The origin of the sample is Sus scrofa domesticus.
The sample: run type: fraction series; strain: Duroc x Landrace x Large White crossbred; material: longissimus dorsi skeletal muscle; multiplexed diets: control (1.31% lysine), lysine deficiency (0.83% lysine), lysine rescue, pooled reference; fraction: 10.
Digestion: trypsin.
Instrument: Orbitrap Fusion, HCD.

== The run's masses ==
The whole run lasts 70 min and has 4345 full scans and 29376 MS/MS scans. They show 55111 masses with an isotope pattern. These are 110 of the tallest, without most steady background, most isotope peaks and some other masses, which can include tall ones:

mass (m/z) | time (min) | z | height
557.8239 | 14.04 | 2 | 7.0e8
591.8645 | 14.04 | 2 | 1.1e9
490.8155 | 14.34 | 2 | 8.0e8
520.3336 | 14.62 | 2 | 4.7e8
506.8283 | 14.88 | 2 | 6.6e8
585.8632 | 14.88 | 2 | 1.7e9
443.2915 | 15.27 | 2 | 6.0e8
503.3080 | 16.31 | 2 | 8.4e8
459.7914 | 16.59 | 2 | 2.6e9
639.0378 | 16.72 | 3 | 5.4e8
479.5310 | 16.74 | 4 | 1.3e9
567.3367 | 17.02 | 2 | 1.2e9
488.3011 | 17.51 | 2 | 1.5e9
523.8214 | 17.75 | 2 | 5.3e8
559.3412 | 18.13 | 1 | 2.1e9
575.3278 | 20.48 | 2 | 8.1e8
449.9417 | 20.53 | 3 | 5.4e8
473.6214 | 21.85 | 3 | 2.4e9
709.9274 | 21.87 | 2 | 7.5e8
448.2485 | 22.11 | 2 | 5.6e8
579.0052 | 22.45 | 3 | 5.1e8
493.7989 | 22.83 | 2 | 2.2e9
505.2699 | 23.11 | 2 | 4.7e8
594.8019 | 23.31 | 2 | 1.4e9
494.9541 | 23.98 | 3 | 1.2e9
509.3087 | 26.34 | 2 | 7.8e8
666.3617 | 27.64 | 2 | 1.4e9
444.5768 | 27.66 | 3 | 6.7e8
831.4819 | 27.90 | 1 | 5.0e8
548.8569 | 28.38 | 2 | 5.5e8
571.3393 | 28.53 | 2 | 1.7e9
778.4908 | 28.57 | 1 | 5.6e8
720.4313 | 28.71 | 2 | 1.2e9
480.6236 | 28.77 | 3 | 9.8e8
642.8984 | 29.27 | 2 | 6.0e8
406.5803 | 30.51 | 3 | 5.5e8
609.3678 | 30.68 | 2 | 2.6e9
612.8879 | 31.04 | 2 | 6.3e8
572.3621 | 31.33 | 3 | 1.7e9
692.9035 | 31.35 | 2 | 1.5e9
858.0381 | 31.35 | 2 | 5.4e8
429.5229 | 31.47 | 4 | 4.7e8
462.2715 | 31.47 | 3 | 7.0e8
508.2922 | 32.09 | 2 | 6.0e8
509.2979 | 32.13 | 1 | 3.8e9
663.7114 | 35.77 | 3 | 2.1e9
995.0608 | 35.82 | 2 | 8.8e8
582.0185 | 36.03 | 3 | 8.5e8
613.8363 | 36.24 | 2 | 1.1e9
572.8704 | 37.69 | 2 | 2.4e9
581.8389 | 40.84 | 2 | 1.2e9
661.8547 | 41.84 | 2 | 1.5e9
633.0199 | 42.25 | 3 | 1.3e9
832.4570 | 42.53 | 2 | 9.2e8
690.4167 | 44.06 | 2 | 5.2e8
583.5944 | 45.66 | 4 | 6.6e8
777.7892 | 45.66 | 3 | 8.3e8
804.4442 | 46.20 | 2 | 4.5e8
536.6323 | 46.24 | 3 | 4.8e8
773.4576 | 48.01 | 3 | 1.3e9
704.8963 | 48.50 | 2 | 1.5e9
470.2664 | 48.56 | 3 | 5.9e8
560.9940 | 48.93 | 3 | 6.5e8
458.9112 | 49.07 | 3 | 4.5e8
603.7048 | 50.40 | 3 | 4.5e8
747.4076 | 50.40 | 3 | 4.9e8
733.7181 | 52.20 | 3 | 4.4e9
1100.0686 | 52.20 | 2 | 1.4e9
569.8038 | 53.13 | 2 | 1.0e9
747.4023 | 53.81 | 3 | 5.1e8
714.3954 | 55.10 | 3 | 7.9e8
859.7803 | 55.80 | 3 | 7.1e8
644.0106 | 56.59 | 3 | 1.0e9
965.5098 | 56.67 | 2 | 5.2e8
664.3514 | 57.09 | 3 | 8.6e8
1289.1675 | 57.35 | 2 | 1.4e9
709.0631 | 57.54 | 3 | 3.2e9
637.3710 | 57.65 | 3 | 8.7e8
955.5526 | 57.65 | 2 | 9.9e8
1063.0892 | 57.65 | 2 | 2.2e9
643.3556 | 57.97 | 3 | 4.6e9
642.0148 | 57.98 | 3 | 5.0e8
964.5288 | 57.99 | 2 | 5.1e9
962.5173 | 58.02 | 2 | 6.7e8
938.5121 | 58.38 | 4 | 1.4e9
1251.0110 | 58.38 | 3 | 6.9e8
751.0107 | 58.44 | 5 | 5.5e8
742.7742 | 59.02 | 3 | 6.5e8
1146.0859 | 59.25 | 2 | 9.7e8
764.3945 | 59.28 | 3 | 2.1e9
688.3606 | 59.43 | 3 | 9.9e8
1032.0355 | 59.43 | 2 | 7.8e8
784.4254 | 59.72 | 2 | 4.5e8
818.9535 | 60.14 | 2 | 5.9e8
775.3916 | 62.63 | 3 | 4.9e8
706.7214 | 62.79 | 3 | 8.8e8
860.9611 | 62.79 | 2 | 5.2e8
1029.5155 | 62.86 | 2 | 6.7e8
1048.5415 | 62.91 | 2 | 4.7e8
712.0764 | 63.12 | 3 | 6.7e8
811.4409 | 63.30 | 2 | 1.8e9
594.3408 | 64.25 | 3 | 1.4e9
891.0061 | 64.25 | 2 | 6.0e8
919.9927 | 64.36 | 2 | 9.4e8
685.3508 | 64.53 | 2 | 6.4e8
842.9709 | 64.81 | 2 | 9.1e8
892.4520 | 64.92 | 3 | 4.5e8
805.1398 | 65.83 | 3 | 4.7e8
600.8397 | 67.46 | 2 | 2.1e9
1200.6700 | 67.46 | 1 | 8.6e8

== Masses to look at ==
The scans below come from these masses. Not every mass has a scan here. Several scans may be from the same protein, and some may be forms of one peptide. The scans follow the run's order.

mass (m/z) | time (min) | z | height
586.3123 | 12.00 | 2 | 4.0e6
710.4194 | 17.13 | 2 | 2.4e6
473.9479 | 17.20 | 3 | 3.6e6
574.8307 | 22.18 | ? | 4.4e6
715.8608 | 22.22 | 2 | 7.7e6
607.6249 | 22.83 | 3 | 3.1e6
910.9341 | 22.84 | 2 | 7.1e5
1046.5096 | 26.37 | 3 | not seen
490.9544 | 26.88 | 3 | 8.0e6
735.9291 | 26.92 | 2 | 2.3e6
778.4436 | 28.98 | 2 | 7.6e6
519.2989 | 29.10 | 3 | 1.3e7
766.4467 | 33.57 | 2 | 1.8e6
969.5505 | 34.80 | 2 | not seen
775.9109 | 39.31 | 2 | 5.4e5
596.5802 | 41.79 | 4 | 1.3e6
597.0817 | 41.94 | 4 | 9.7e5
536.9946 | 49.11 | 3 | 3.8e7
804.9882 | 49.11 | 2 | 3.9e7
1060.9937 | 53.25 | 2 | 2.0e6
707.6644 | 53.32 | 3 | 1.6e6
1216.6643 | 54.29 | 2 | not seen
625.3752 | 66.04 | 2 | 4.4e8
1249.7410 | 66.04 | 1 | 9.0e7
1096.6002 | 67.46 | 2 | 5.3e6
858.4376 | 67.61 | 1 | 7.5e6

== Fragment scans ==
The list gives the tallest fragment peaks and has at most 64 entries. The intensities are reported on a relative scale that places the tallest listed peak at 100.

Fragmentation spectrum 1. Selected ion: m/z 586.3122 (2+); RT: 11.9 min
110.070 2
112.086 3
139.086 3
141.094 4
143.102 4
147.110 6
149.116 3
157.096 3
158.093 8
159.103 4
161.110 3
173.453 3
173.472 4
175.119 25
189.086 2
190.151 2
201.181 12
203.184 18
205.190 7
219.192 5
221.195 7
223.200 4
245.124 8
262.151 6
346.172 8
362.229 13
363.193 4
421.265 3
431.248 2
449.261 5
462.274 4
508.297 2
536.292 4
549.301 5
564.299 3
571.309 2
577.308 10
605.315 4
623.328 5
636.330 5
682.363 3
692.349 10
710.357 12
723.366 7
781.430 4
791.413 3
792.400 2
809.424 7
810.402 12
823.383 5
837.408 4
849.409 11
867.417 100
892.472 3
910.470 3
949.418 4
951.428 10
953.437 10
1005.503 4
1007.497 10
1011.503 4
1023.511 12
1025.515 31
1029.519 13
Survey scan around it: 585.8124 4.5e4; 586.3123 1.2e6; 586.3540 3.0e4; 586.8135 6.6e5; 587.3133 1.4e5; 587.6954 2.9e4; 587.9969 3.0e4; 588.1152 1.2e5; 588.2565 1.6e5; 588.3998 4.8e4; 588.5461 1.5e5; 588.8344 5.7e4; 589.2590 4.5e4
Proposed peptide: [iTRAQ8plex]-GSSSSVTSR (prob. 0.99)
Source protein: Desmin (DES, P02540)
Peaks accounted for:
175.119  y1+
262.151  y2+
363.193  y3+
462.274  y4+
549.301  y5+
636.330  y6+
723.366  y7+
810.402  y8+
362.229  b1+
449.261  b2+
536.292  b3+
623.328  b4+
710.357  b5+
809.424  b6+
910.470  b7+
158.093  y1-NH3+
245.124  y2-NH3+
346.172  y3-NH3+
792.400  y8-H2O+
431.248  b2-H2O+
605.315  b4-H2O+
692.349  b5-H2O+
791.413  b6-H2O+
892.472  b7-H2O+
421.265  a2+
508.297  a3+
682.363  a5+
781.430  a6+
577.308  p-H2O++
112.086  imm(R-NH3)

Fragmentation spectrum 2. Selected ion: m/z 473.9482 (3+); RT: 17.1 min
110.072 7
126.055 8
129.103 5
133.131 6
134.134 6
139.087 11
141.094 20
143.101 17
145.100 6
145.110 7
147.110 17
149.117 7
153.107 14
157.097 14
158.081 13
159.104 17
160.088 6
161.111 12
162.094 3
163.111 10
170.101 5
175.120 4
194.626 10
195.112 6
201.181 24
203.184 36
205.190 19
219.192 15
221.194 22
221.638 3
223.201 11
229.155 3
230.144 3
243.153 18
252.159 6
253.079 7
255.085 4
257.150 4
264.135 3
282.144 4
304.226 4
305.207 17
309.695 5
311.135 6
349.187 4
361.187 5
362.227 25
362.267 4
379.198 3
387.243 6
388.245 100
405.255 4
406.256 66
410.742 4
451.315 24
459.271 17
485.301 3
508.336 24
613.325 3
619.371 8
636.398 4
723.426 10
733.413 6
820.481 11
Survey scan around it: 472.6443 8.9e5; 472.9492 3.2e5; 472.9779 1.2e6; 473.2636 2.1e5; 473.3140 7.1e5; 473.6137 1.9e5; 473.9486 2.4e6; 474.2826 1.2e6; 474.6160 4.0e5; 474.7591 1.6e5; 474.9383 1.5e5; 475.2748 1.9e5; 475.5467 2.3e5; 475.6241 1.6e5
Proposed peptide: [iTRAQ8plex]-TPPPSQGK[iTRAQ8plex] (prob. 0.99)
Source protein: Myelin basic protein (MBP, P81558)
Peaks accounted for:
451.315  y1+
508.336  y2+
636.398  y3+
723.426  y4+
820.481  y5+
410.742  y5++
459.271  y6++
406.256  b1+
619.371  y3-NH3+
485.301  b2-H2O+
264.135  internal PPS-H2O
282.144  internal PPS
379.198  internal PPPS

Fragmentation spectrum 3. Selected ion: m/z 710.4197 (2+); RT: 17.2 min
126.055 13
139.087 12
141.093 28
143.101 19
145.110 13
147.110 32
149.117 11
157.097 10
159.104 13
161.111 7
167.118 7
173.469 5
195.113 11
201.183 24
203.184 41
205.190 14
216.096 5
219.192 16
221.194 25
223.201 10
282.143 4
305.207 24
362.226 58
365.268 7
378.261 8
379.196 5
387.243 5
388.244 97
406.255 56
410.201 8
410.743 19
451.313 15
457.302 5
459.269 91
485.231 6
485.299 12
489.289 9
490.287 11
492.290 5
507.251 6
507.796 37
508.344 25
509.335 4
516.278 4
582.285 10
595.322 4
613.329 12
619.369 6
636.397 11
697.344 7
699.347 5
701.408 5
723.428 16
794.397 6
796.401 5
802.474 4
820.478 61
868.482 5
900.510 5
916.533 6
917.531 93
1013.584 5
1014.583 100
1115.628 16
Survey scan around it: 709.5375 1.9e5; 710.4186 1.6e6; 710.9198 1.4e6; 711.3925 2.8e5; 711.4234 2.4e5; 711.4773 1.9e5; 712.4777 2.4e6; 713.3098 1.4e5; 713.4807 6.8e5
Same neutral mass as scan 2, at another charge and at about the same time. The peaks in common include scan 2's b1+, y1+, y3+, y4+, y5+, y5++ and y6++.
Proposed peptide: [iTRAQ8plex]-TPPPSQGK[iTRAQ8plex] (prob. 0.99)
Source protein: Myelin basic protein (MBP, P81558)
Peaks accounted for:
451.313  y1+
636.397  y3+
723.428  y4+
820.478  y5+
410.743  y5++
917.531  y6+
459.269  y6++
1014.583  y7+
507.796  y7++
406.255  b1+
619.369  y3-NH3+
802.474  y5-H2O+
900.510  y6-NH3+
485.299  b2-H2O+
378.261  a1+
167.118  internal PP-CO
195.113  internal PP
216.096  internal SQ
282.143  internal PPS
379.196  internal PPPS
410.201  internal PPSQ
507.251  internal PPPSQ

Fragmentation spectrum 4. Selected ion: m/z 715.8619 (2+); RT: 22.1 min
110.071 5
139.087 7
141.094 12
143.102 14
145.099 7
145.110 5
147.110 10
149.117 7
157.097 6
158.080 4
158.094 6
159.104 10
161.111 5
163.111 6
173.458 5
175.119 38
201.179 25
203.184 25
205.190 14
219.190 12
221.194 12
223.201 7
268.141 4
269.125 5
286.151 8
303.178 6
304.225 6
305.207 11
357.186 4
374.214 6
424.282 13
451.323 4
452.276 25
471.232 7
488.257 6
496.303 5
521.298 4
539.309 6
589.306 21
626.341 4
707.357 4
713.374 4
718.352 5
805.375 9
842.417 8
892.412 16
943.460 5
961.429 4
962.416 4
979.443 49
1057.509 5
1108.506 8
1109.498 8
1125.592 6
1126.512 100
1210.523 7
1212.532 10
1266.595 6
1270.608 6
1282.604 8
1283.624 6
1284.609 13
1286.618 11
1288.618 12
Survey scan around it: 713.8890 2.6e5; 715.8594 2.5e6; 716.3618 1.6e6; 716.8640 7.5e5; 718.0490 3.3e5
Proposed peptide: [iTRAQ8plex]-FSSSETNAQR (prob. 0.99)
Source protein: Carnitine O-palmitoyltransferase 1, muscle isoform (CPT1B, Q8HY46)
Peaks accounted for:
175.119  y1+
303.178  y2+
374.214  y3+
488.257  y4+
589.306  y5+
718.352  y6+
805.375  y7+
892.412  y8+
979.443  y9+
452.276  b1+
539.309  b2+
626.341  b3+
713.374  b4+
842.417  b5+
943.460  b6+
1057.509  b7+
158.094  y1-NH3+
286.151  y2-NH3+
357.186  y3-NH3+
471.232  y4-NH3+
961.429  y9-H2O+
962.416  y9-NH3+
521.298  b2-H2O+
424.282  a1+
707.357  p-NH3++

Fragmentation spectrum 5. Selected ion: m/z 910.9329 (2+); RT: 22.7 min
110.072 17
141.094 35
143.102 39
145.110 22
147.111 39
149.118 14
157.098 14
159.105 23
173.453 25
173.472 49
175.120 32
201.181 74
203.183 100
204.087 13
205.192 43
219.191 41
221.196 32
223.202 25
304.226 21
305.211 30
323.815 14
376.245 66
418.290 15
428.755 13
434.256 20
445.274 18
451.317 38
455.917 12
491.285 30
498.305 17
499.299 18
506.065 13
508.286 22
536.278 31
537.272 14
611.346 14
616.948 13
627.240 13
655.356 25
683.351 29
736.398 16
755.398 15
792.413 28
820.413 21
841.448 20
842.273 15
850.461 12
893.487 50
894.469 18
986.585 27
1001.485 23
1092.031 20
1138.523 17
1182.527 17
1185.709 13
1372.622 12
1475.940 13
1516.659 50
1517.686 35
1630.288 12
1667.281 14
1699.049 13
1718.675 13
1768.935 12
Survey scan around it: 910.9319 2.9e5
Proposed peptide: [iTRAQ8plex]-AC[Carbamidomethyl]FHC[Carbamidomethyl]ETC[Carbamidomethyl]K[iTRAQ8plex] (prob. 0.99)
Source protein: LIM and SH3 domain protein 1 (LASP1, M3VJZ7)
Peaks accounted for:
451.317  y1+
611.346  y2+
841.448  y4+
1001.485  y5+
1138.523  y6+
376.245  b1+
536.278  b2+
683.351  b3+
820.413  b4+
508.286  a2+
655.356  a3+
792.413  a4+
110.072  imm(H)
305.211  whole tag

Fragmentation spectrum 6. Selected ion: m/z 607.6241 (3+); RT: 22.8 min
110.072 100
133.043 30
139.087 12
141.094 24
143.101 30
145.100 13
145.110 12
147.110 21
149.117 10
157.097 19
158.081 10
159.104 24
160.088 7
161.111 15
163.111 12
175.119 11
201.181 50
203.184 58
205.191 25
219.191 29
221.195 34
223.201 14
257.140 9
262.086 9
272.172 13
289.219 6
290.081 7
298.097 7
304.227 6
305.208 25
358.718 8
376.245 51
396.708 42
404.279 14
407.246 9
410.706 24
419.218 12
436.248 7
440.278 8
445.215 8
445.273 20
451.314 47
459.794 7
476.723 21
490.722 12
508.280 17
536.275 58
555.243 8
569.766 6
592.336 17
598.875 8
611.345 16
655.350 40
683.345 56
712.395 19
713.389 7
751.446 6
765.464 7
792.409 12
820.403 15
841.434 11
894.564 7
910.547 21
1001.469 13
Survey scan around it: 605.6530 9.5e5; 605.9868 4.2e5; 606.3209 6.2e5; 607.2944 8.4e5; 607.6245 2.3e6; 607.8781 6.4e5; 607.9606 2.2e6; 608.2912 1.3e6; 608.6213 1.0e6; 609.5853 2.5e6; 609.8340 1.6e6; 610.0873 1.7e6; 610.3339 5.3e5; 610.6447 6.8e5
Same neutral mass as scan 5, at another charge and at about the same time. Recurring here: scan 5's b1+, b2+, b3+, b4+, y1+, y2+, y4+ and y5+.
Proposed peptide: [iTRAQ8plex]-AC[Carbamidomethyl]FHC[Carbamidomethyl]ETC[Carbamidomethyl]K[iTRAQ8plex] (prob. 0.99)
Source protein: LIM and SH3 domain protein 1 (LASP1, M3VJZ7)
Peaks accounted for:
451.314  y1+
611.345  y2+
712.395  y3+
841.434  y4+
1001.469  y5+
569.766  y6++
376.245  b1+
536.275  b2+
683.345  b3+
820.403  b4+
410.706  b4++
490.722  b5++
555.243  b6++
508.280  a2+
655.350  a3+
792.409  a4+
110.072  imm(H)
133.043  imm(C(cam))

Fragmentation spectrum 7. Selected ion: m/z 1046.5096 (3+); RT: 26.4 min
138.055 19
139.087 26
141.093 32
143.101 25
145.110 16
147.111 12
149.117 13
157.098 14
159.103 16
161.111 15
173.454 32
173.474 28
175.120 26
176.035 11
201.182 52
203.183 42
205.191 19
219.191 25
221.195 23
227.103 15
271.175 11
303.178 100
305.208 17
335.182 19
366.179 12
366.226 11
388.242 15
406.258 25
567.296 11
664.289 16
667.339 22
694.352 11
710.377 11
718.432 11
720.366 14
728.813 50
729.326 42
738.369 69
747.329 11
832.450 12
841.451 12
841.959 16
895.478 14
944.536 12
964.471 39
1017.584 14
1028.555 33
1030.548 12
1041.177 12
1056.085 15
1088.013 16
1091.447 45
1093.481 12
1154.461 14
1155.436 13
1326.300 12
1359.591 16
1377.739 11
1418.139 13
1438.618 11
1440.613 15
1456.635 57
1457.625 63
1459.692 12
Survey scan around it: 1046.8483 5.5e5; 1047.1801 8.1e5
Proposed peptide: [iTRAQ8plex]-TC[Carbamidomethyl]TAPEPSTK[iTRAQ8plex]PPGNPC[Carbamidomethyl]SGSANDQR (prob. 0.90)
Source protein: Complement factor properdin (CFP, A0A0B8RZN8)
Peaks accounted for:
175.120  y1+
303.178  y2+
747.329  y7+
1091.447  y10+
1359.591  y13+
1456.635  y14+
728.813  y14++
406.258  b1+
667.339  b3+
738.369  b4+
964.471  b6+
841.451  b10++
729.326  y7-H2O+
1438.618  y14-H2O+
720.366  b4-H2O+
832.450  b10-H2O++
710.377  a4+
366.179  internal PPGN
944.536  internal PEPSTK[iTRAQ8plex]
841.959  b10++ M+1

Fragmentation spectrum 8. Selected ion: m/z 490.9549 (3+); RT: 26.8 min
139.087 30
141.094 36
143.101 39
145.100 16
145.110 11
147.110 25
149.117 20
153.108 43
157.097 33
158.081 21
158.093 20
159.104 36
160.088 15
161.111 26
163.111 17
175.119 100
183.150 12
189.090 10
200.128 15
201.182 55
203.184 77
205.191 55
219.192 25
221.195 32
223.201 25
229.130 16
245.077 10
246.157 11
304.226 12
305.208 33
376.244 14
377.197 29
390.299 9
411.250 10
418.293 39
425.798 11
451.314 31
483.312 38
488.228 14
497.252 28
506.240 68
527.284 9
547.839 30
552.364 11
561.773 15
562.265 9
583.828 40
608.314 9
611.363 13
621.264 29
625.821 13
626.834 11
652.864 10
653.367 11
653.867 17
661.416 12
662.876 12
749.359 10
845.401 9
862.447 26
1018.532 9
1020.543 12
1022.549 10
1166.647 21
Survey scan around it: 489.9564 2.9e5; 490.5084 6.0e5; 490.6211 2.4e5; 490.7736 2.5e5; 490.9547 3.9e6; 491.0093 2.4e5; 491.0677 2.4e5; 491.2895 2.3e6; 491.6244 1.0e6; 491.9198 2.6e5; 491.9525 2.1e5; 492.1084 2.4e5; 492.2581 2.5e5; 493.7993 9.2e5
Proposed peptide: [iTRAQ8plex]-LK[iTRAQ8plex]DEMAR (prob. 0.99)
Source protein: Desmin (DES, P02540)
Peaks accounted for:
175.119  y1+
246.157  y2+
377.197  y3+
506.240  y4+
621.264  y5+
527.284  y6++
418.293  b1+
425.798  b2++
483.312  b3++
547.839  b4++
158.093  y1-NH3+
229.130  y2-NH3+
488.228  y4-H2O+
390.299  a1+

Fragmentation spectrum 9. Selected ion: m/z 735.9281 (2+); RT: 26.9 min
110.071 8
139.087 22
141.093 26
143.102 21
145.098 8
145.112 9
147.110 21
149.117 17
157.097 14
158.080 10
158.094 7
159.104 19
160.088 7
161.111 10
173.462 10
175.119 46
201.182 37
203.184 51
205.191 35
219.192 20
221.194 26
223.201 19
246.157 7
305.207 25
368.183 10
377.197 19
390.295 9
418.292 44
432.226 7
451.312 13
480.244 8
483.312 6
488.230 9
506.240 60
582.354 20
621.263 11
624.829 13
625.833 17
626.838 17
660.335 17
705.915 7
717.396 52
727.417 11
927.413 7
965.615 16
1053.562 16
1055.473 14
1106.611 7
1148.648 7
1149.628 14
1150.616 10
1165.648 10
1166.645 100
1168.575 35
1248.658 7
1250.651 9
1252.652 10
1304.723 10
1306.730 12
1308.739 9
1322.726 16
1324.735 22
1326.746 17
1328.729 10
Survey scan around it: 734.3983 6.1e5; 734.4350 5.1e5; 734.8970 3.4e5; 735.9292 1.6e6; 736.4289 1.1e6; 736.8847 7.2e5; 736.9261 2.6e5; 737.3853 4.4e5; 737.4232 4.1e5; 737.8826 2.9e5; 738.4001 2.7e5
Same neutral mass as scan 8, in a different charge state and at about the same time. The peaks in common include scan 8's b1+, y1+, y2+, y3+, y4+ and y5+.
Proposed peptide: [iTRAQ8plex]-LK[iTRAQ8plex]DEMAR (prob. 0.99)
Source protein: Desmin (DES, P02540)
Peaks accounted for:
175.119  y1+
246.157  y2+
377.197  y3+
506.240  y4+
621.263  y5+
1053.562  y6+
418.292  b1+
965.615  b3+
158.094  y1-NH3+
488.230  y4-H2O+
390.295  a1+
727.417  p-NH3++

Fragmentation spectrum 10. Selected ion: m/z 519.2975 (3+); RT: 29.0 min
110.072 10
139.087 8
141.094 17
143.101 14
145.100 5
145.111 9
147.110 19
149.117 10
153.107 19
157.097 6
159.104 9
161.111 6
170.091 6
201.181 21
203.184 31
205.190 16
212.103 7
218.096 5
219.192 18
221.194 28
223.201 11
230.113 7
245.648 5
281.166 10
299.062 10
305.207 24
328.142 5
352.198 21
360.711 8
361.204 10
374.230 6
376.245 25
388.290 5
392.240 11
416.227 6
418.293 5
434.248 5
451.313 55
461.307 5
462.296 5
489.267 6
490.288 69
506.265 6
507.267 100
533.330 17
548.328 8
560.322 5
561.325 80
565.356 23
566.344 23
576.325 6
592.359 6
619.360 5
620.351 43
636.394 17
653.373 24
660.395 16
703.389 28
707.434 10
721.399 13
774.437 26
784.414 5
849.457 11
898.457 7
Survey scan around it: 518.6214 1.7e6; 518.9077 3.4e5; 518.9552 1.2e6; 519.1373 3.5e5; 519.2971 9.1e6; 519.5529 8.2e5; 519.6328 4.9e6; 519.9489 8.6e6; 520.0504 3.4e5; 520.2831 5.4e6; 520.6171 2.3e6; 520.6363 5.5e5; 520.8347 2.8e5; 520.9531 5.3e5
Proposed peptide: [iTRAQ8plex]-SDLTQAANK[iTRAQ8plex] (prob. 0.99)
Source protein: Desmin (DES, P02540)
Peaks accounted for:
451.313  y1+
565.356  y2+
636.394  y3+
707.434  y4+
392.240  b1+
507.267  b2+
620.351  b3+
721.399  b4+
849.457  b5+
548.328  y2-NH3+
703.389  b4-H2O+
592.359  a3+

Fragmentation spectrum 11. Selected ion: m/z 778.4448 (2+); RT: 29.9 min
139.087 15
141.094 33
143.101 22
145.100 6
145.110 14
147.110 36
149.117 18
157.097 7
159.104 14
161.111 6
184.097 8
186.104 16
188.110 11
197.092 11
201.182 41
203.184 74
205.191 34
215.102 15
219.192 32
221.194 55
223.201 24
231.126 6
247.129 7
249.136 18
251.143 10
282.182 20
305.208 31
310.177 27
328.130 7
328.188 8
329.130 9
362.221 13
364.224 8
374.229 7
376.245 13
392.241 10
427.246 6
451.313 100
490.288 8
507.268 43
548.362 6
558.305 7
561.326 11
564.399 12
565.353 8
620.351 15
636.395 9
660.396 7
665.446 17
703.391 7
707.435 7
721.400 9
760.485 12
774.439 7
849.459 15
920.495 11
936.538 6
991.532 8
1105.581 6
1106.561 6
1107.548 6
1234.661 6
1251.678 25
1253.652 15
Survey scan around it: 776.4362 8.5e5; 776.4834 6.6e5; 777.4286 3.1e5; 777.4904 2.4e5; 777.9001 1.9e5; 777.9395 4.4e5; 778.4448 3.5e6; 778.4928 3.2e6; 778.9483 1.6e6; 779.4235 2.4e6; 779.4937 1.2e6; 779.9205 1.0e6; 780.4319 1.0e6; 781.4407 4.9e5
The same neutral mass as scan 10, at another charge. Shared peaks include that scan's b2+, b3+, b4+, b5+, y1+, y2+, y3+ and y4+.
Proposed peptide: [iTRAQ8plex]-SDLTQAANK[iTRAQ8plex] (prob. 0.99)
Source protein: Desmin (DES, P02540)
Peaks accounted for:
451.313  y1+
565.353  y2+
636.395  y3+
707.435  y4+
936.538  y6+
392.241  b1+
507.268  b2+
620.351  b3+
721.400  b4+
849.459  b5+
920.495  b6+
991.532  b7+
1105.581  b8+
703.391  b4-H2O+

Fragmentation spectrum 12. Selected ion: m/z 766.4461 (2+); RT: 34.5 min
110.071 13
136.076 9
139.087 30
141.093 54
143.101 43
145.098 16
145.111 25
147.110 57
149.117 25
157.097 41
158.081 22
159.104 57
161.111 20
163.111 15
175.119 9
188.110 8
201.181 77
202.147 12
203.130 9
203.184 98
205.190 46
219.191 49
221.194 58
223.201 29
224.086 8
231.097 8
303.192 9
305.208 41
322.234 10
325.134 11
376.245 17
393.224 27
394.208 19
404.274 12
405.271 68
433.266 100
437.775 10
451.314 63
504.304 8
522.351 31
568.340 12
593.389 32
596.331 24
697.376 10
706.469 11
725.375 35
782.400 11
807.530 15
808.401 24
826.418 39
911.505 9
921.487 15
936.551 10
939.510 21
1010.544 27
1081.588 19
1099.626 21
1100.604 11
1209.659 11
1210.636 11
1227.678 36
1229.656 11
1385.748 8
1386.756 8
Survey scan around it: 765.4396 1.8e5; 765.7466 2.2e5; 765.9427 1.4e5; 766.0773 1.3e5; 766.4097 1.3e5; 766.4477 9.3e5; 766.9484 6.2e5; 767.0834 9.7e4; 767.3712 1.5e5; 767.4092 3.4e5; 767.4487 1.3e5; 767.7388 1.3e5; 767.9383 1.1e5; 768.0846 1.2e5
Proposed peptide: [iTRAQ8plex]-QYETIAAK[iTRAQ8plex] (prob. 0.99)
Source protein: Desmin (DES, P02540)
Peaks accounted for:
451.314  y1+
522.351  y2+
593.389  y3+
706.469  y4+
807.530  y5+
936.551  y6+
1099.626  y7+
433.266  b1+
596.331  b2+
725.375  b3+
826.418  b4+
939.510  b5+
1010.544  b6+
1081.588  b7+
808.401  b4-H2O+
921.487  b5-H2O+
405.271  a1+
568.340  a2+
697.376  a3+
911.505  a5+
136.076  imm(Y)

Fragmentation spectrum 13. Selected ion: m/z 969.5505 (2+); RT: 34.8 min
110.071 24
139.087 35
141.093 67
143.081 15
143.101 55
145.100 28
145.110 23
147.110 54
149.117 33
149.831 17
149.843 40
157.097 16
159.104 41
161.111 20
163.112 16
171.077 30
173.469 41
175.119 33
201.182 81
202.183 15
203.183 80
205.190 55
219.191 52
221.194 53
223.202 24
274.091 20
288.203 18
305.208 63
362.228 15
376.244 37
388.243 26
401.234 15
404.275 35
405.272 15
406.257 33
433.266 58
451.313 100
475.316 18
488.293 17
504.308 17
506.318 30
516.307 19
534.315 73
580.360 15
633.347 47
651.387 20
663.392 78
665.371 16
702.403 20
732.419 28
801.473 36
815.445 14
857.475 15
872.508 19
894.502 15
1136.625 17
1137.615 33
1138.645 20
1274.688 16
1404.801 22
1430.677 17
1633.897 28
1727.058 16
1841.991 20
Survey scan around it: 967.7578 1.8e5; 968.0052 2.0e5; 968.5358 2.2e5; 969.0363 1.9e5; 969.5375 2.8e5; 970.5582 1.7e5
Proposed peptide: [iTRAQ8plex]-TQPAVATAATAAEK[iTRAQ8plex] (prob. 0.95)
Source protein: Methyl-CpG-binding protein 2 (A0A480QHX0)
Peaks accounted for:
451.313  y1+
580.360  y2+
651.387  y3+
894.502  y6+
1404.801  y12+
406.257  b1+
534.315  b2+
702.403  b4+
801.473  b5+
872.508  b6+
516.307  b2-H2O+
506.318  a2+
305.208  whole tag

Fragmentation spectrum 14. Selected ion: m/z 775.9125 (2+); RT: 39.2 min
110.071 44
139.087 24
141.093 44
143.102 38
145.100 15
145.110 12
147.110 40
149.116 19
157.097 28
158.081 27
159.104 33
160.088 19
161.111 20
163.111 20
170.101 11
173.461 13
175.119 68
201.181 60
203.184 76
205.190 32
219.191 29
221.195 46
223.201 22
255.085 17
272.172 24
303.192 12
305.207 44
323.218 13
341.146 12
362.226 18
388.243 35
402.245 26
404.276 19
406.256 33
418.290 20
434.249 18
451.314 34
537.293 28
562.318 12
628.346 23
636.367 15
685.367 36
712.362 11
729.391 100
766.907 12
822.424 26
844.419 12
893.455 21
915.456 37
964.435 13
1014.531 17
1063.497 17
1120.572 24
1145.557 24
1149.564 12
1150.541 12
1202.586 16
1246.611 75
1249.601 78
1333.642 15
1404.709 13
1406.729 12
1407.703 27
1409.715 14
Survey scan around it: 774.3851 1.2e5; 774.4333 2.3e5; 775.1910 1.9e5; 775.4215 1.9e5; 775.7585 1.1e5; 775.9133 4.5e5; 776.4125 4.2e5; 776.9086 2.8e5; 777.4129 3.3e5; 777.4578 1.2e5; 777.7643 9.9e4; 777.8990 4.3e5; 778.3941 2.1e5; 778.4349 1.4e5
Proposed peptide: [iTRAQ8plex]-TMVADTPENLR (prob. 0.99)
Source protein: LIM and SH3 domain protein 1 (LASP1, M3VJZ7)
Peaks accounted for:
175.119  y1+
402.245  y3+
628.346  y5+
729.391  y6+
844.419  y7+
915.456  y8+
1014.531  y9+
1145.557  y10+
406.256  b1+
537.293  b2+
636.367  b3+
822.424  b5+
1149.564  b8+
712.362  y6-NH3+
1246.611  b9-NH3+
766.907  p-H2O++
341.146  internal PEN

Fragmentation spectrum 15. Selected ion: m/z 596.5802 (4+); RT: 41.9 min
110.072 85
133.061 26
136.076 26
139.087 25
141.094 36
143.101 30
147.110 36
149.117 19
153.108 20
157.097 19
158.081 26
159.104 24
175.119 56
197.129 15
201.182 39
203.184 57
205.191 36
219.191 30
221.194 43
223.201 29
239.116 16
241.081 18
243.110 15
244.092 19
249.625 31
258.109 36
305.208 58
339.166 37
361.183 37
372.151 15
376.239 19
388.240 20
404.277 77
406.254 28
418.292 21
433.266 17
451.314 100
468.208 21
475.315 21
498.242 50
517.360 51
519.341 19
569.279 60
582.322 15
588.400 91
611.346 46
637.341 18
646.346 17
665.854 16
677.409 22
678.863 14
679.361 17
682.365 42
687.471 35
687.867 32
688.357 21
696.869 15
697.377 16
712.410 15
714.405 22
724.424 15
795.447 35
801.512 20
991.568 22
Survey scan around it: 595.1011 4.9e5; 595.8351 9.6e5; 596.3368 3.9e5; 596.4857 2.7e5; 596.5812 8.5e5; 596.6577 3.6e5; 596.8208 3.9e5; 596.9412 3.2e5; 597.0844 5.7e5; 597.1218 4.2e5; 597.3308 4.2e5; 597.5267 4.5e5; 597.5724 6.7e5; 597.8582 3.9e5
Proposed peptide: [iTRAQ8plex]-TITGFQTHTTPVLLAHGER (prob. 0.99)
Source protein: 26S proteasome non-ATPase regulatory subunit 2 (A0A4X1UPM3)
Peaks accounted for:
175.119  y1+
361.183  y3+
498.242  y4+
249.625  y4++
569.279  y5+
682.365  y6+
795.447  y7+
991.568  y9+
665.854  y12++
406.254  b1+
519.341  b2+
677.409  b4+
646.346  b9++
696.869  b10++
637.341  b9-H2O++
687.867  b10-H2O++
688.357  b10-NH3++
110.072  imm(H)
697.377  b10++ M+1

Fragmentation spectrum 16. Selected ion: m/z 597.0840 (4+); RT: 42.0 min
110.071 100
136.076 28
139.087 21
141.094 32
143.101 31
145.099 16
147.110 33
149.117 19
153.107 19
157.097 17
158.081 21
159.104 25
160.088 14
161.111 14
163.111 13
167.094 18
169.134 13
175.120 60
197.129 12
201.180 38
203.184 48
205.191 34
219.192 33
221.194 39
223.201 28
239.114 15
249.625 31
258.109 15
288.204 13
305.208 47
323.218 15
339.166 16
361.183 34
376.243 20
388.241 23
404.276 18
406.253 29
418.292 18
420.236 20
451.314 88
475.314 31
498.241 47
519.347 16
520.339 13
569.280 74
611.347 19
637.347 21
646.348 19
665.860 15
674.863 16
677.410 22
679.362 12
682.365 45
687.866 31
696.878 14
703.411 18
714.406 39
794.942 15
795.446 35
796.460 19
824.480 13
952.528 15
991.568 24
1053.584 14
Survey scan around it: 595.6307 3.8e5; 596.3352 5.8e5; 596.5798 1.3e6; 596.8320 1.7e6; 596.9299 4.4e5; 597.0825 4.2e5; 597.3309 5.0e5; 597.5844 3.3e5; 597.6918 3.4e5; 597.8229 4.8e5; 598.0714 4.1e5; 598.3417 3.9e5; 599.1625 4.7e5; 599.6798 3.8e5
Proposed peptide: [iTRAQ8plex]-TITGFQTHTTPVLLAHGER as its M+2 isotope (prob. 0.99)
Source protein: 26S proteasome non-ATPase regulatory subunit 2 (A0A4X1UPM3)
Peaks accounted for:
175.120  y1+
361.183  y3+
498.241  y4+
249.625  y4++
569.280  y5+
682.365  y6+
795.446  y7+
991.568  y9+
665.860  y12++
406.253  b1+
519.347  b2+
677.410  b4+
824.480  b5+
952.528  b6+
1053.584  b7+
646.348  b9++
696.878  b10++
794.942  b12++
637.347  b9-H2O++
687.866  b10-H2O++
110.071  imm(H)

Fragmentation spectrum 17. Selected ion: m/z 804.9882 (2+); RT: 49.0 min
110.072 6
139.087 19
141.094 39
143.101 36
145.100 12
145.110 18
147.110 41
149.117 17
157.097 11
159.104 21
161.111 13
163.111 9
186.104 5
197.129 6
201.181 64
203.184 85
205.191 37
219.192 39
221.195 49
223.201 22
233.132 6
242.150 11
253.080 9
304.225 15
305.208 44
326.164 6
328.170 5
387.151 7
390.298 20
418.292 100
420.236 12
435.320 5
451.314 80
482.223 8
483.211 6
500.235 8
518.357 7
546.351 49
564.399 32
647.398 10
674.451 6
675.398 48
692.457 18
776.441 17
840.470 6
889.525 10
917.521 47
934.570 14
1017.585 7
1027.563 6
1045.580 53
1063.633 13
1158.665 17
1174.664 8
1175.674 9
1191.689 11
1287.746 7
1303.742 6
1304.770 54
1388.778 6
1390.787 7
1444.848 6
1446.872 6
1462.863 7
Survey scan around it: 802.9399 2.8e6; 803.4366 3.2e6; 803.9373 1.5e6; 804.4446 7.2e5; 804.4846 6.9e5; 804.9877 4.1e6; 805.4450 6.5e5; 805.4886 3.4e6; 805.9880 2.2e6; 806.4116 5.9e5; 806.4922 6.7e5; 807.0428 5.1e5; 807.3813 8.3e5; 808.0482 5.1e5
Proposed peptide: [iTRAQ8plex]-LQEEIQLK[iTRAQ8plex] (prob. 0.95)
Source protein: Desmin (DES, P02540)
Peaks accounted for:
451.314  y1+
564.399  y2+
692.457  y3+
934.570  y5+
1063.633  y6+
1191.689  y7+
418.292  b1+
546.351  b2+
675.398  b3+
917.521  b5+
1045.580  b6+
1158.665  b7+
674.451  y3-H2O+
1174.664  y7-NH3+
1027.563  b6-H2O+
390.298  a1+
518.357  a2+
647.398  a3+
889.525  a5+
1017.585  a6+
387.151  internal QEE
500.235  internal QEEI
1175.674  y7-NH3+ M+1

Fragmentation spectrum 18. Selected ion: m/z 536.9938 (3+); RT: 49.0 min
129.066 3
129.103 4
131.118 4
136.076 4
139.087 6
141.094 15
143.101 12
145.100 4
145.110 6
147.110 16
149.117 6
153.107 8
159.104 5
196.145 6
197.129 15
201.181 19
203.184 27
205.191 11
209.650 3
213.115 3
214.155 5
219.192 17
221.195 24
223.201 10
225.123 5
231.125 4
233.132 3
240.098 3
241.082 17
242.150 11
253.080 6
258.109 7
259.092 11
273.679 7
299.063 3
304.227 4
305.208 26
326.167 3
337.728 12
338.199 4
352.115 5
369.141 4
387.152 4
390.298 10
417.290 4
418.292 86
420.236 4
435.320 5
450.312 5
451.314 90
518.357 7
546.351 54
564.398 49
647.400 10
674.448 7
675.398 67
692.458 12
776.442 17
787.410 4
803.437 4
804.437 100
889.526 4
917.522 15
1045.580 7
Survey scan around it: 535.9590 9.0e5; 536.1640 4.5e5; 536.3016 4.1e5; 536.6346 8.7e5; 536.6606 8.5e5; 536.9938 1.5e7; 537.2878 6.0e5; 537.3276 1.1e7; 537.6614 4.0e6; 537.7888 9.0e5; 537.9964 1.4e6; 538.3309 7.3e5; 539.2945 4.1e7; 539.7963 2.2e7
Same neutral mass as scan 17, in a different charge state and at about the same time. The peaks in common include that scan's b1+, b2+, b3+, b5+, b6+, y1+, y2+ and y3+.
Proposed peptide: [iTRAQ8plex]-LQEEIQLK[iTRAQ8plex] (prob. 0.99)
Source protein: Desmin (DES, P02540)
Peaks accounted for:
451.314  y1+
564.398  y2+
692.458  y3+
418.292  b1+
546.351  b2+
675.398  b3+
804.437  b4+
917.522  b5+
1045.580  b6+
674.448  y3-H2O+
787.410  b4-NH3+
390.298  a1+
518.357  a2+
647.400  a3+
776.442  a4+
889.526  a5+
214.155  internal IQ-CO
240.098  internal QE-H2O
241.082  internal EE-H2O
242.150  internal IQ
258.109  internal QE
259.092  internal EE
369.141  internal QEE-H2O
387.152  internal QEE

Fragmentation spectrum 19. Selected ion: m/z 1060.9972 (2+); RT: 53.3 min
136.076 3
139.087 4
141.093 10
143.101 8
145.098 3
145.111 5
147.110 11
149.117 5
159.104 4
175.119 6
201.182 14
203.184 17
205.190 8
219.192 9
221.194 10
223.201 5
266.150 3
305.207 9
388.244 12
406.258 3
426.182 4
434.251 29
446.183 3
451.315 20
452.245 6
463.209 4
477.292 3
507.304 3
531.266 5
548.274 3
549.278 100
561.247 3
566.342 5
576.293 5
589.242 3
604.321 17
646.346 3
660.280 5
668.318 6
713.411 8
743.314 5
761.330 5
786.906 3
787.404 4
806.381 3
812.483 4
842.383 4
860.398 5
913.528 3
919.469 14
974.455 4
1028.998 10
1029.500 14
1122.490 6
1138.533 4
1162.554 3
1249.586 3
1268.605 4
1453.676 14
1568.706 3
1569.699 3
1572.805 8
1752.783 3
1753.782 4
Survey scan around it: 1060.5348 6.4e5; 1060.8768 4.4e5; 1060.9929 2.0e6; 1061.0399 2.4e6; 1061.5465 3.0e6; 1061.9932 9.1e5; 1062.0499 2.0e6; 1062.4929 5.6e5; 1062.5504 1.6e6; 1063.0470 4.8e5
Proposed peptide: [iTRAQ8plex]-M[Oxidation]TN[Deamidated]GFSGADLTEIC[Carbamidomethyl]QR (prob. 0.90)
Source protein: Transitional endoplasmic reticulum ATPase (VCP, P03974)
Peaks accounted for:
175.119  y1+
463.209  y3+
576.293  y4+
806.381  y6+
919.469  y7+
1162.554  y10+
1249.586  y11+
1453.676  y13+
1568.706  y14+
452.245  b1+
668.318  b3+
446.183  y3-NH3+
1138.533  b9-CH4SO+
1028.998  p-CH4SO++
1029.500  p-CH4SO++ M+1
1569.699  y14+ M+1

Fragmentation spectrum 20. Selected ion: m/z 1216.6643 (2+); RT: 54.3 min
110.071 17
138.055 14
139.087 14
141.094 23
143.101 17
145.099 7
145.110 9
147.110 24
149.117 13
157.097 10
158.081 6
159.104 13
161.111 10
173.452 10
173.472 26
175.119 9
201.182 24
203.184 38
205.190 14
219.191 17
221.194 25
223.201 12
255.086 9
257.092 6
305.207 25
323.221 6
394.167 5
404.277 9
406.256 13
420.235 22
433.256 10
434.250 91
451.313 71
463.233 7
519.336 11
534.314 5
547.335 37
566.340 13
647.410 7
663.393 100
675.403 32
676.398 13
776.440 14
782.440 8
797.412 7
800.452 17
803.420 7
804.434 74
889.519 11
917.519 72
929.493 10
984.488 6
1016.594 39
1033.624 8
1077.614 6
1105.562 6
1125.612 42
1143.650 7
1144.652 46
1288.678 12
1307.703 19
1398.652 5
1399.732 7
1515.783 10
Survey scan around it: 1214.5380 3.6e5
Proposed peptide: [iTRAQ8plex]-ELQELVQYPVEHPDK[iTRAQ8plex] (prob. 0.99)
Source protein: a variant or close relative of Transitional endoplasmic reticulum ATPase (VCP, P03974)
Peaks accounted for:
451.313  y1+
566.340  y2+
663.393  y3+
800.452  y4+
929.493  y5+
1125.612  y7+
1288.678  y8+
1515.783  y10+
434.250  b1+
547.335  b2+
804.434  b4+
917.519  b5+
1016.594  b6+
1144.652  b7+
1307.703  b8+
782.440  y4-H2O+
406.256  a1+
519.336  a2+
776.440  a4+
889.519  a5+
110.071  imm(H)

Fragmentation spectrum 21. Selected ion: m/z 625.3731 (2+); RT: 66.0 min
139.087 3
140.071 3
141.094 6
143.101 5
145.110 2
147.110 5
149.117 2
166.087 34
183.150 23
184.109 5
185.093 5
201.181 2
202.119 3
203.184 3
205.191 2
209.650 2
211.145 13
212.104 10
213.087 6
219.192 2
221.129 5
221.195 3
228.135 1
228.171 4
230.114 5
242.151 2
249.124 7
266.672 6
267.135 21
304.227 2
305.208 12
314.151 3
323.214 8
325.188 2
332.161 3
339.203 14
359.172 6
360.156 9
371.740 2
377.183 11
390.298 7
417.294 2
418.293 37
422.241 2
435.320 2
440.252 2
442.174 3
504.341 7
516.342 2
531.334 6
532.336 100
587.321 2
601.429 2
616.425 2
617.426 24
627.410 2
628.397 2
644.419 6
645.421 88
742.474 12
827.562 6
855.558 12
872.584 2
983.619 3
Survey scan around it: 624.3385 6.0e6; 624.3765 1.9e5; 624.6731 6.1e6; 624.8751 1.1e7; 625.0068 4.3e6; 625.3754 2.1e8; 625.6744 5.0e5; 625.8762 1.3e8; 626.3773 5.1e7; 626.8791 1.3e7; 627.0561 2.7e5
Proposed peptide: [iTRAQ8plex]-INLPIQTF (prob. 0.99)
Source protein: Desmin (DES, P02540)
Peaks accounted for:
166.087  y1+
267.135  y2+
418.293  b1+
532.336  b2+
645.421  b3+
742.474  b4+
855.558  b5+
983.619  b6+
249.124  y2-H2O+
377.183  y3-H2O+
587.321  y5-H2O+
627.410  b3-H2O+
628.397  b3-NH3+
390.298  a1+
504.341  a2+
617.426  a3+
827.562  a5+
183.150  internal LP-CO
202.119  internal QT-CO
211.145  internal LP
212.104  internal QT-H2O
228.135  internal NL
230.114  internal QT
242.151  internal IQ
325.188  internal NLP
339.203  internal PIQ
440.252  internal PIQT

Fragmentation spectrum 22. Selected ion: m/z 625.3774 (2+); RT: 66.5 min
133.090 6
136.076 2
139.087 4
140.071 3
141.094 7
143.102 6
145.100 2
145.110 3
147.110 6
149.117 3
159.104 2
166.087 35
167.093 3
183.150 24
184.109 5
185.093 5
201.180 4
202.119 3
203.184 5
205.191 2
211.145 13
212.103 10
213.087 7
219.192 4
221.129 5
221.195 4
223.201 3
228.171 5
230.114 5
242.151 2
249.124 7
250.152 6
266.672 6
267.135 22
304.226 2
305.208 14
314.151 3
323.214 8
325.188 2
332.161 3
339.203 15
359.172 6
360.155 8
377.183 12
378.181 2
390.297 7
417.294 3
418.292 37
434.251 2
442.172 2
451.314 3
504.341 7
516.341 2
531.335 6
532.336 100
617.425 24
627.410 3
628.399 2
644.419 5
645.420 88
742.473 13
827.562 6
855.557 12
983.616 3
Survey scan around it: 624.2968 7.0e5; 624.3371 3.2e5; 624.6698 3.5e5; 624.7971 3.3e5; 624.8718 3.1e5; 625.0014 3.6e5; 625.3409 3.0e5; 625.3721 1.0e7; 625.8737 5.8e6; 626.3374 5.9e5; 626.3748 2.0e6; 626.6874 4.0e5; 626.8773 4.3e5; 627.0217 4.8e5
The same precursor as scan 21. The peaks in common include scan 21's b1+, b2+, b3+, b4+, b5+, b6+, y1+ and y2+.
Proposed peptide: [iTRAQ8plex]-INLPIQTF (prob. 0.99)
Source protein: Desmin (DES, P02540)
Peaks accounted for:
166.087  y1+
267.135  y2+
418.292  b1+
532.336  b2+
645.420  b3+
742.473  b4+
855.557  b5+
983.616  b6+
249.124  y2-H2O+
377.183  y3-H2O+
627.410  b3-H2O+
628.399  b3-NH3+
390.297  a1+
504.341  a2+
617.425  a3+
827.562  a5+
183.150  internal LP-CO
202.119  internal QT-CO
211.145  internal LP
212.103  internal QT-H2O
230.114  internal QT
242.151  internal IQ
325.188  internal NLP
339.203  internal PIQ

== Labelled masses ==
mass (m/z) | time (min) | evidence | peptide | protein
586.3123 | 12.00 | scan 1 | [iTRAQ8plex]-GSSSSVTSR | DES
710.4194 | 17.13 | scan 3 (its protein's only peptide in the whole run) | [iTRAQ8plex]-TPPPSQGK[iTRAQ8plex] | MBP (rests on one peptide)
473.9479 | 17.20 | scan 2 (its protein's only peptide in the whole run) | [iTRAQ8plex]-TPPPSQGK[iTRAQ8plex] | MBP (rests on one peptide)
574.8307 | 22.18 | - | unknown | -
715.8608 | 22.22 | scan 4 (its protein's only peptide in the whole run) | [iTRAQ8plex]-FSSSETNAQR | CPT1B (rests on one peptide)
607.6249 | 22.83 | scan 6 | [iTRAQ8plex]-AC[Carbamidomethyl]FHC[Carbamidomethyl]ETC[Carbamidomethyl]K[iTRAQ8plex] | LASP1
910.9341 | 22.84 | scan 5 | [iTRAQ8plex]-AC[Carbamidomethyl]FHC[Carbamidomethyl]ETC[Carbamidomethyl]K[iTRAQ8plex] | LASP1
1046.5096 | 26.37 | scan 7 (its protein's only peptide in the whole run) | [iTRAQ8plex]-TC[Carbamidomethyl]TAPEPSTK[iTRAQ8plex]PPGNPC[Carbamidomethyl]SGSANDQR | CFP (rests on one peptide)
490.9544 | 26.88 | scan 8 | [iTRAQ8plex]-LK[iTRAQ8plex]DEMAR | DES
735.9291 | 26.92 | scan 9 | [iTRAQ8plex]-LK[iTRAQ8plex]DEMAR | DES
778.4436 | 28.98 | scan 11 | [iTRAQ8plex]-SDLTQAANK[iTRAQ8plex] | DES
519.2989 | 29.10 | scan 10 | [iTRAQ8plex]-SDLTQAANK[iTRAQ8plex] | DES
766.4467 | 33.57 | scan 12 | [iTRAQ8plex]-QYETIAAK[iTRAQ8plex] | DES
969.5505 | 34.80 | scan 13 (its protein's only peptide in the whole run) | [iTRAQ8plex]-TQPAVATAATAAEK[iTRAQ8plex] | Methyl-CpG-binding protein 2 (A0A480QHX0) (rests on one peptide)
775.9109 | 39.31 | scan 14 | [iTRAQ8plex]-TMVADTPENLR | LASP1
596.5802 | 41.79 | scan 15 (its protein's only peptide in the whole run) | [iTRAQ8plex]-TITGFQTHTTPVLLAHGER | 26S proteasome non-ATPase regulatory subunit 2 (A0A4X1UPM3) (rests on one peptide)
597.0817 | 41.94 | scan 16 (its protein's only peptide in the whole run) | [iTRAQ8plex]-TITGFQTHTTPVLLAHGER as its M+2 isotope | 26S proteasome non-ATPase regulatory subunit 2 (A0A4X1UPM3) (rests on one peptide)
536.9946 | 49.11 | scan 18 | [iTRAQ8plex]-LQEEIQLK[iTRAQ8plex] | DES
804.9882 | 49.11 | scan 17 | [iTRAQ8plex]-LQEEIQLK[iTRAQ8plex] | DES
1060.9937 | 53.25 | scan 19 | [iTRAQ8plex]-M[Oxidation]TN[Deamidated]GFSGADLTEIC[Carbamidomethyl]QR | VCP
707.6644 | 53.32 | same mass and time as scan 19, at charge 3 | [iTRAQ8plex]-M[Oxidation]TN[Deamidated]GFSGADLTEIC[Carbamidomethyl]QR | VCP
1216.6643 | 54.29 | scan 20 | [iTRAQ8plex]-ELQELVQYPVEHPDK[iTRAQ8plex] | a variant or close relative of VCP
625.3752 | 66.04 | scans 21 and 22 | [iTRAQ8plex]-INLPIQTF | DES
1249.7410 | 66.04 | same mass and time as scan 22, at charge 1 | [iTRAQ8plex]-INLPIQTF | DES
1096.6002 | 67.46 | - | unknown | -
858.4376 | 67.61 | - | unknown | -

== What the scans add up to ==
- Scans 1, 8, 9, 10, 11, 12, 17, 18, 21 and 22: 6 peptides of Desmin (DES, P02540). These scans cover residues 44-52, 195-202, 281-288, 302-310, 378-384 and 417-424 of its 471 residues.
- Scans 5, 6 and 14: 2 peptides of LIM and SH3 domain protein 1 (LASP1, M3VJZ7). These scans cover residues 28-36 and 63-73 of its 260 residues.
- Scans 19 and 20: 2 peptides of Transitional endoplasmic reticulum ATPase (VCP, P03974) or of its close relatives.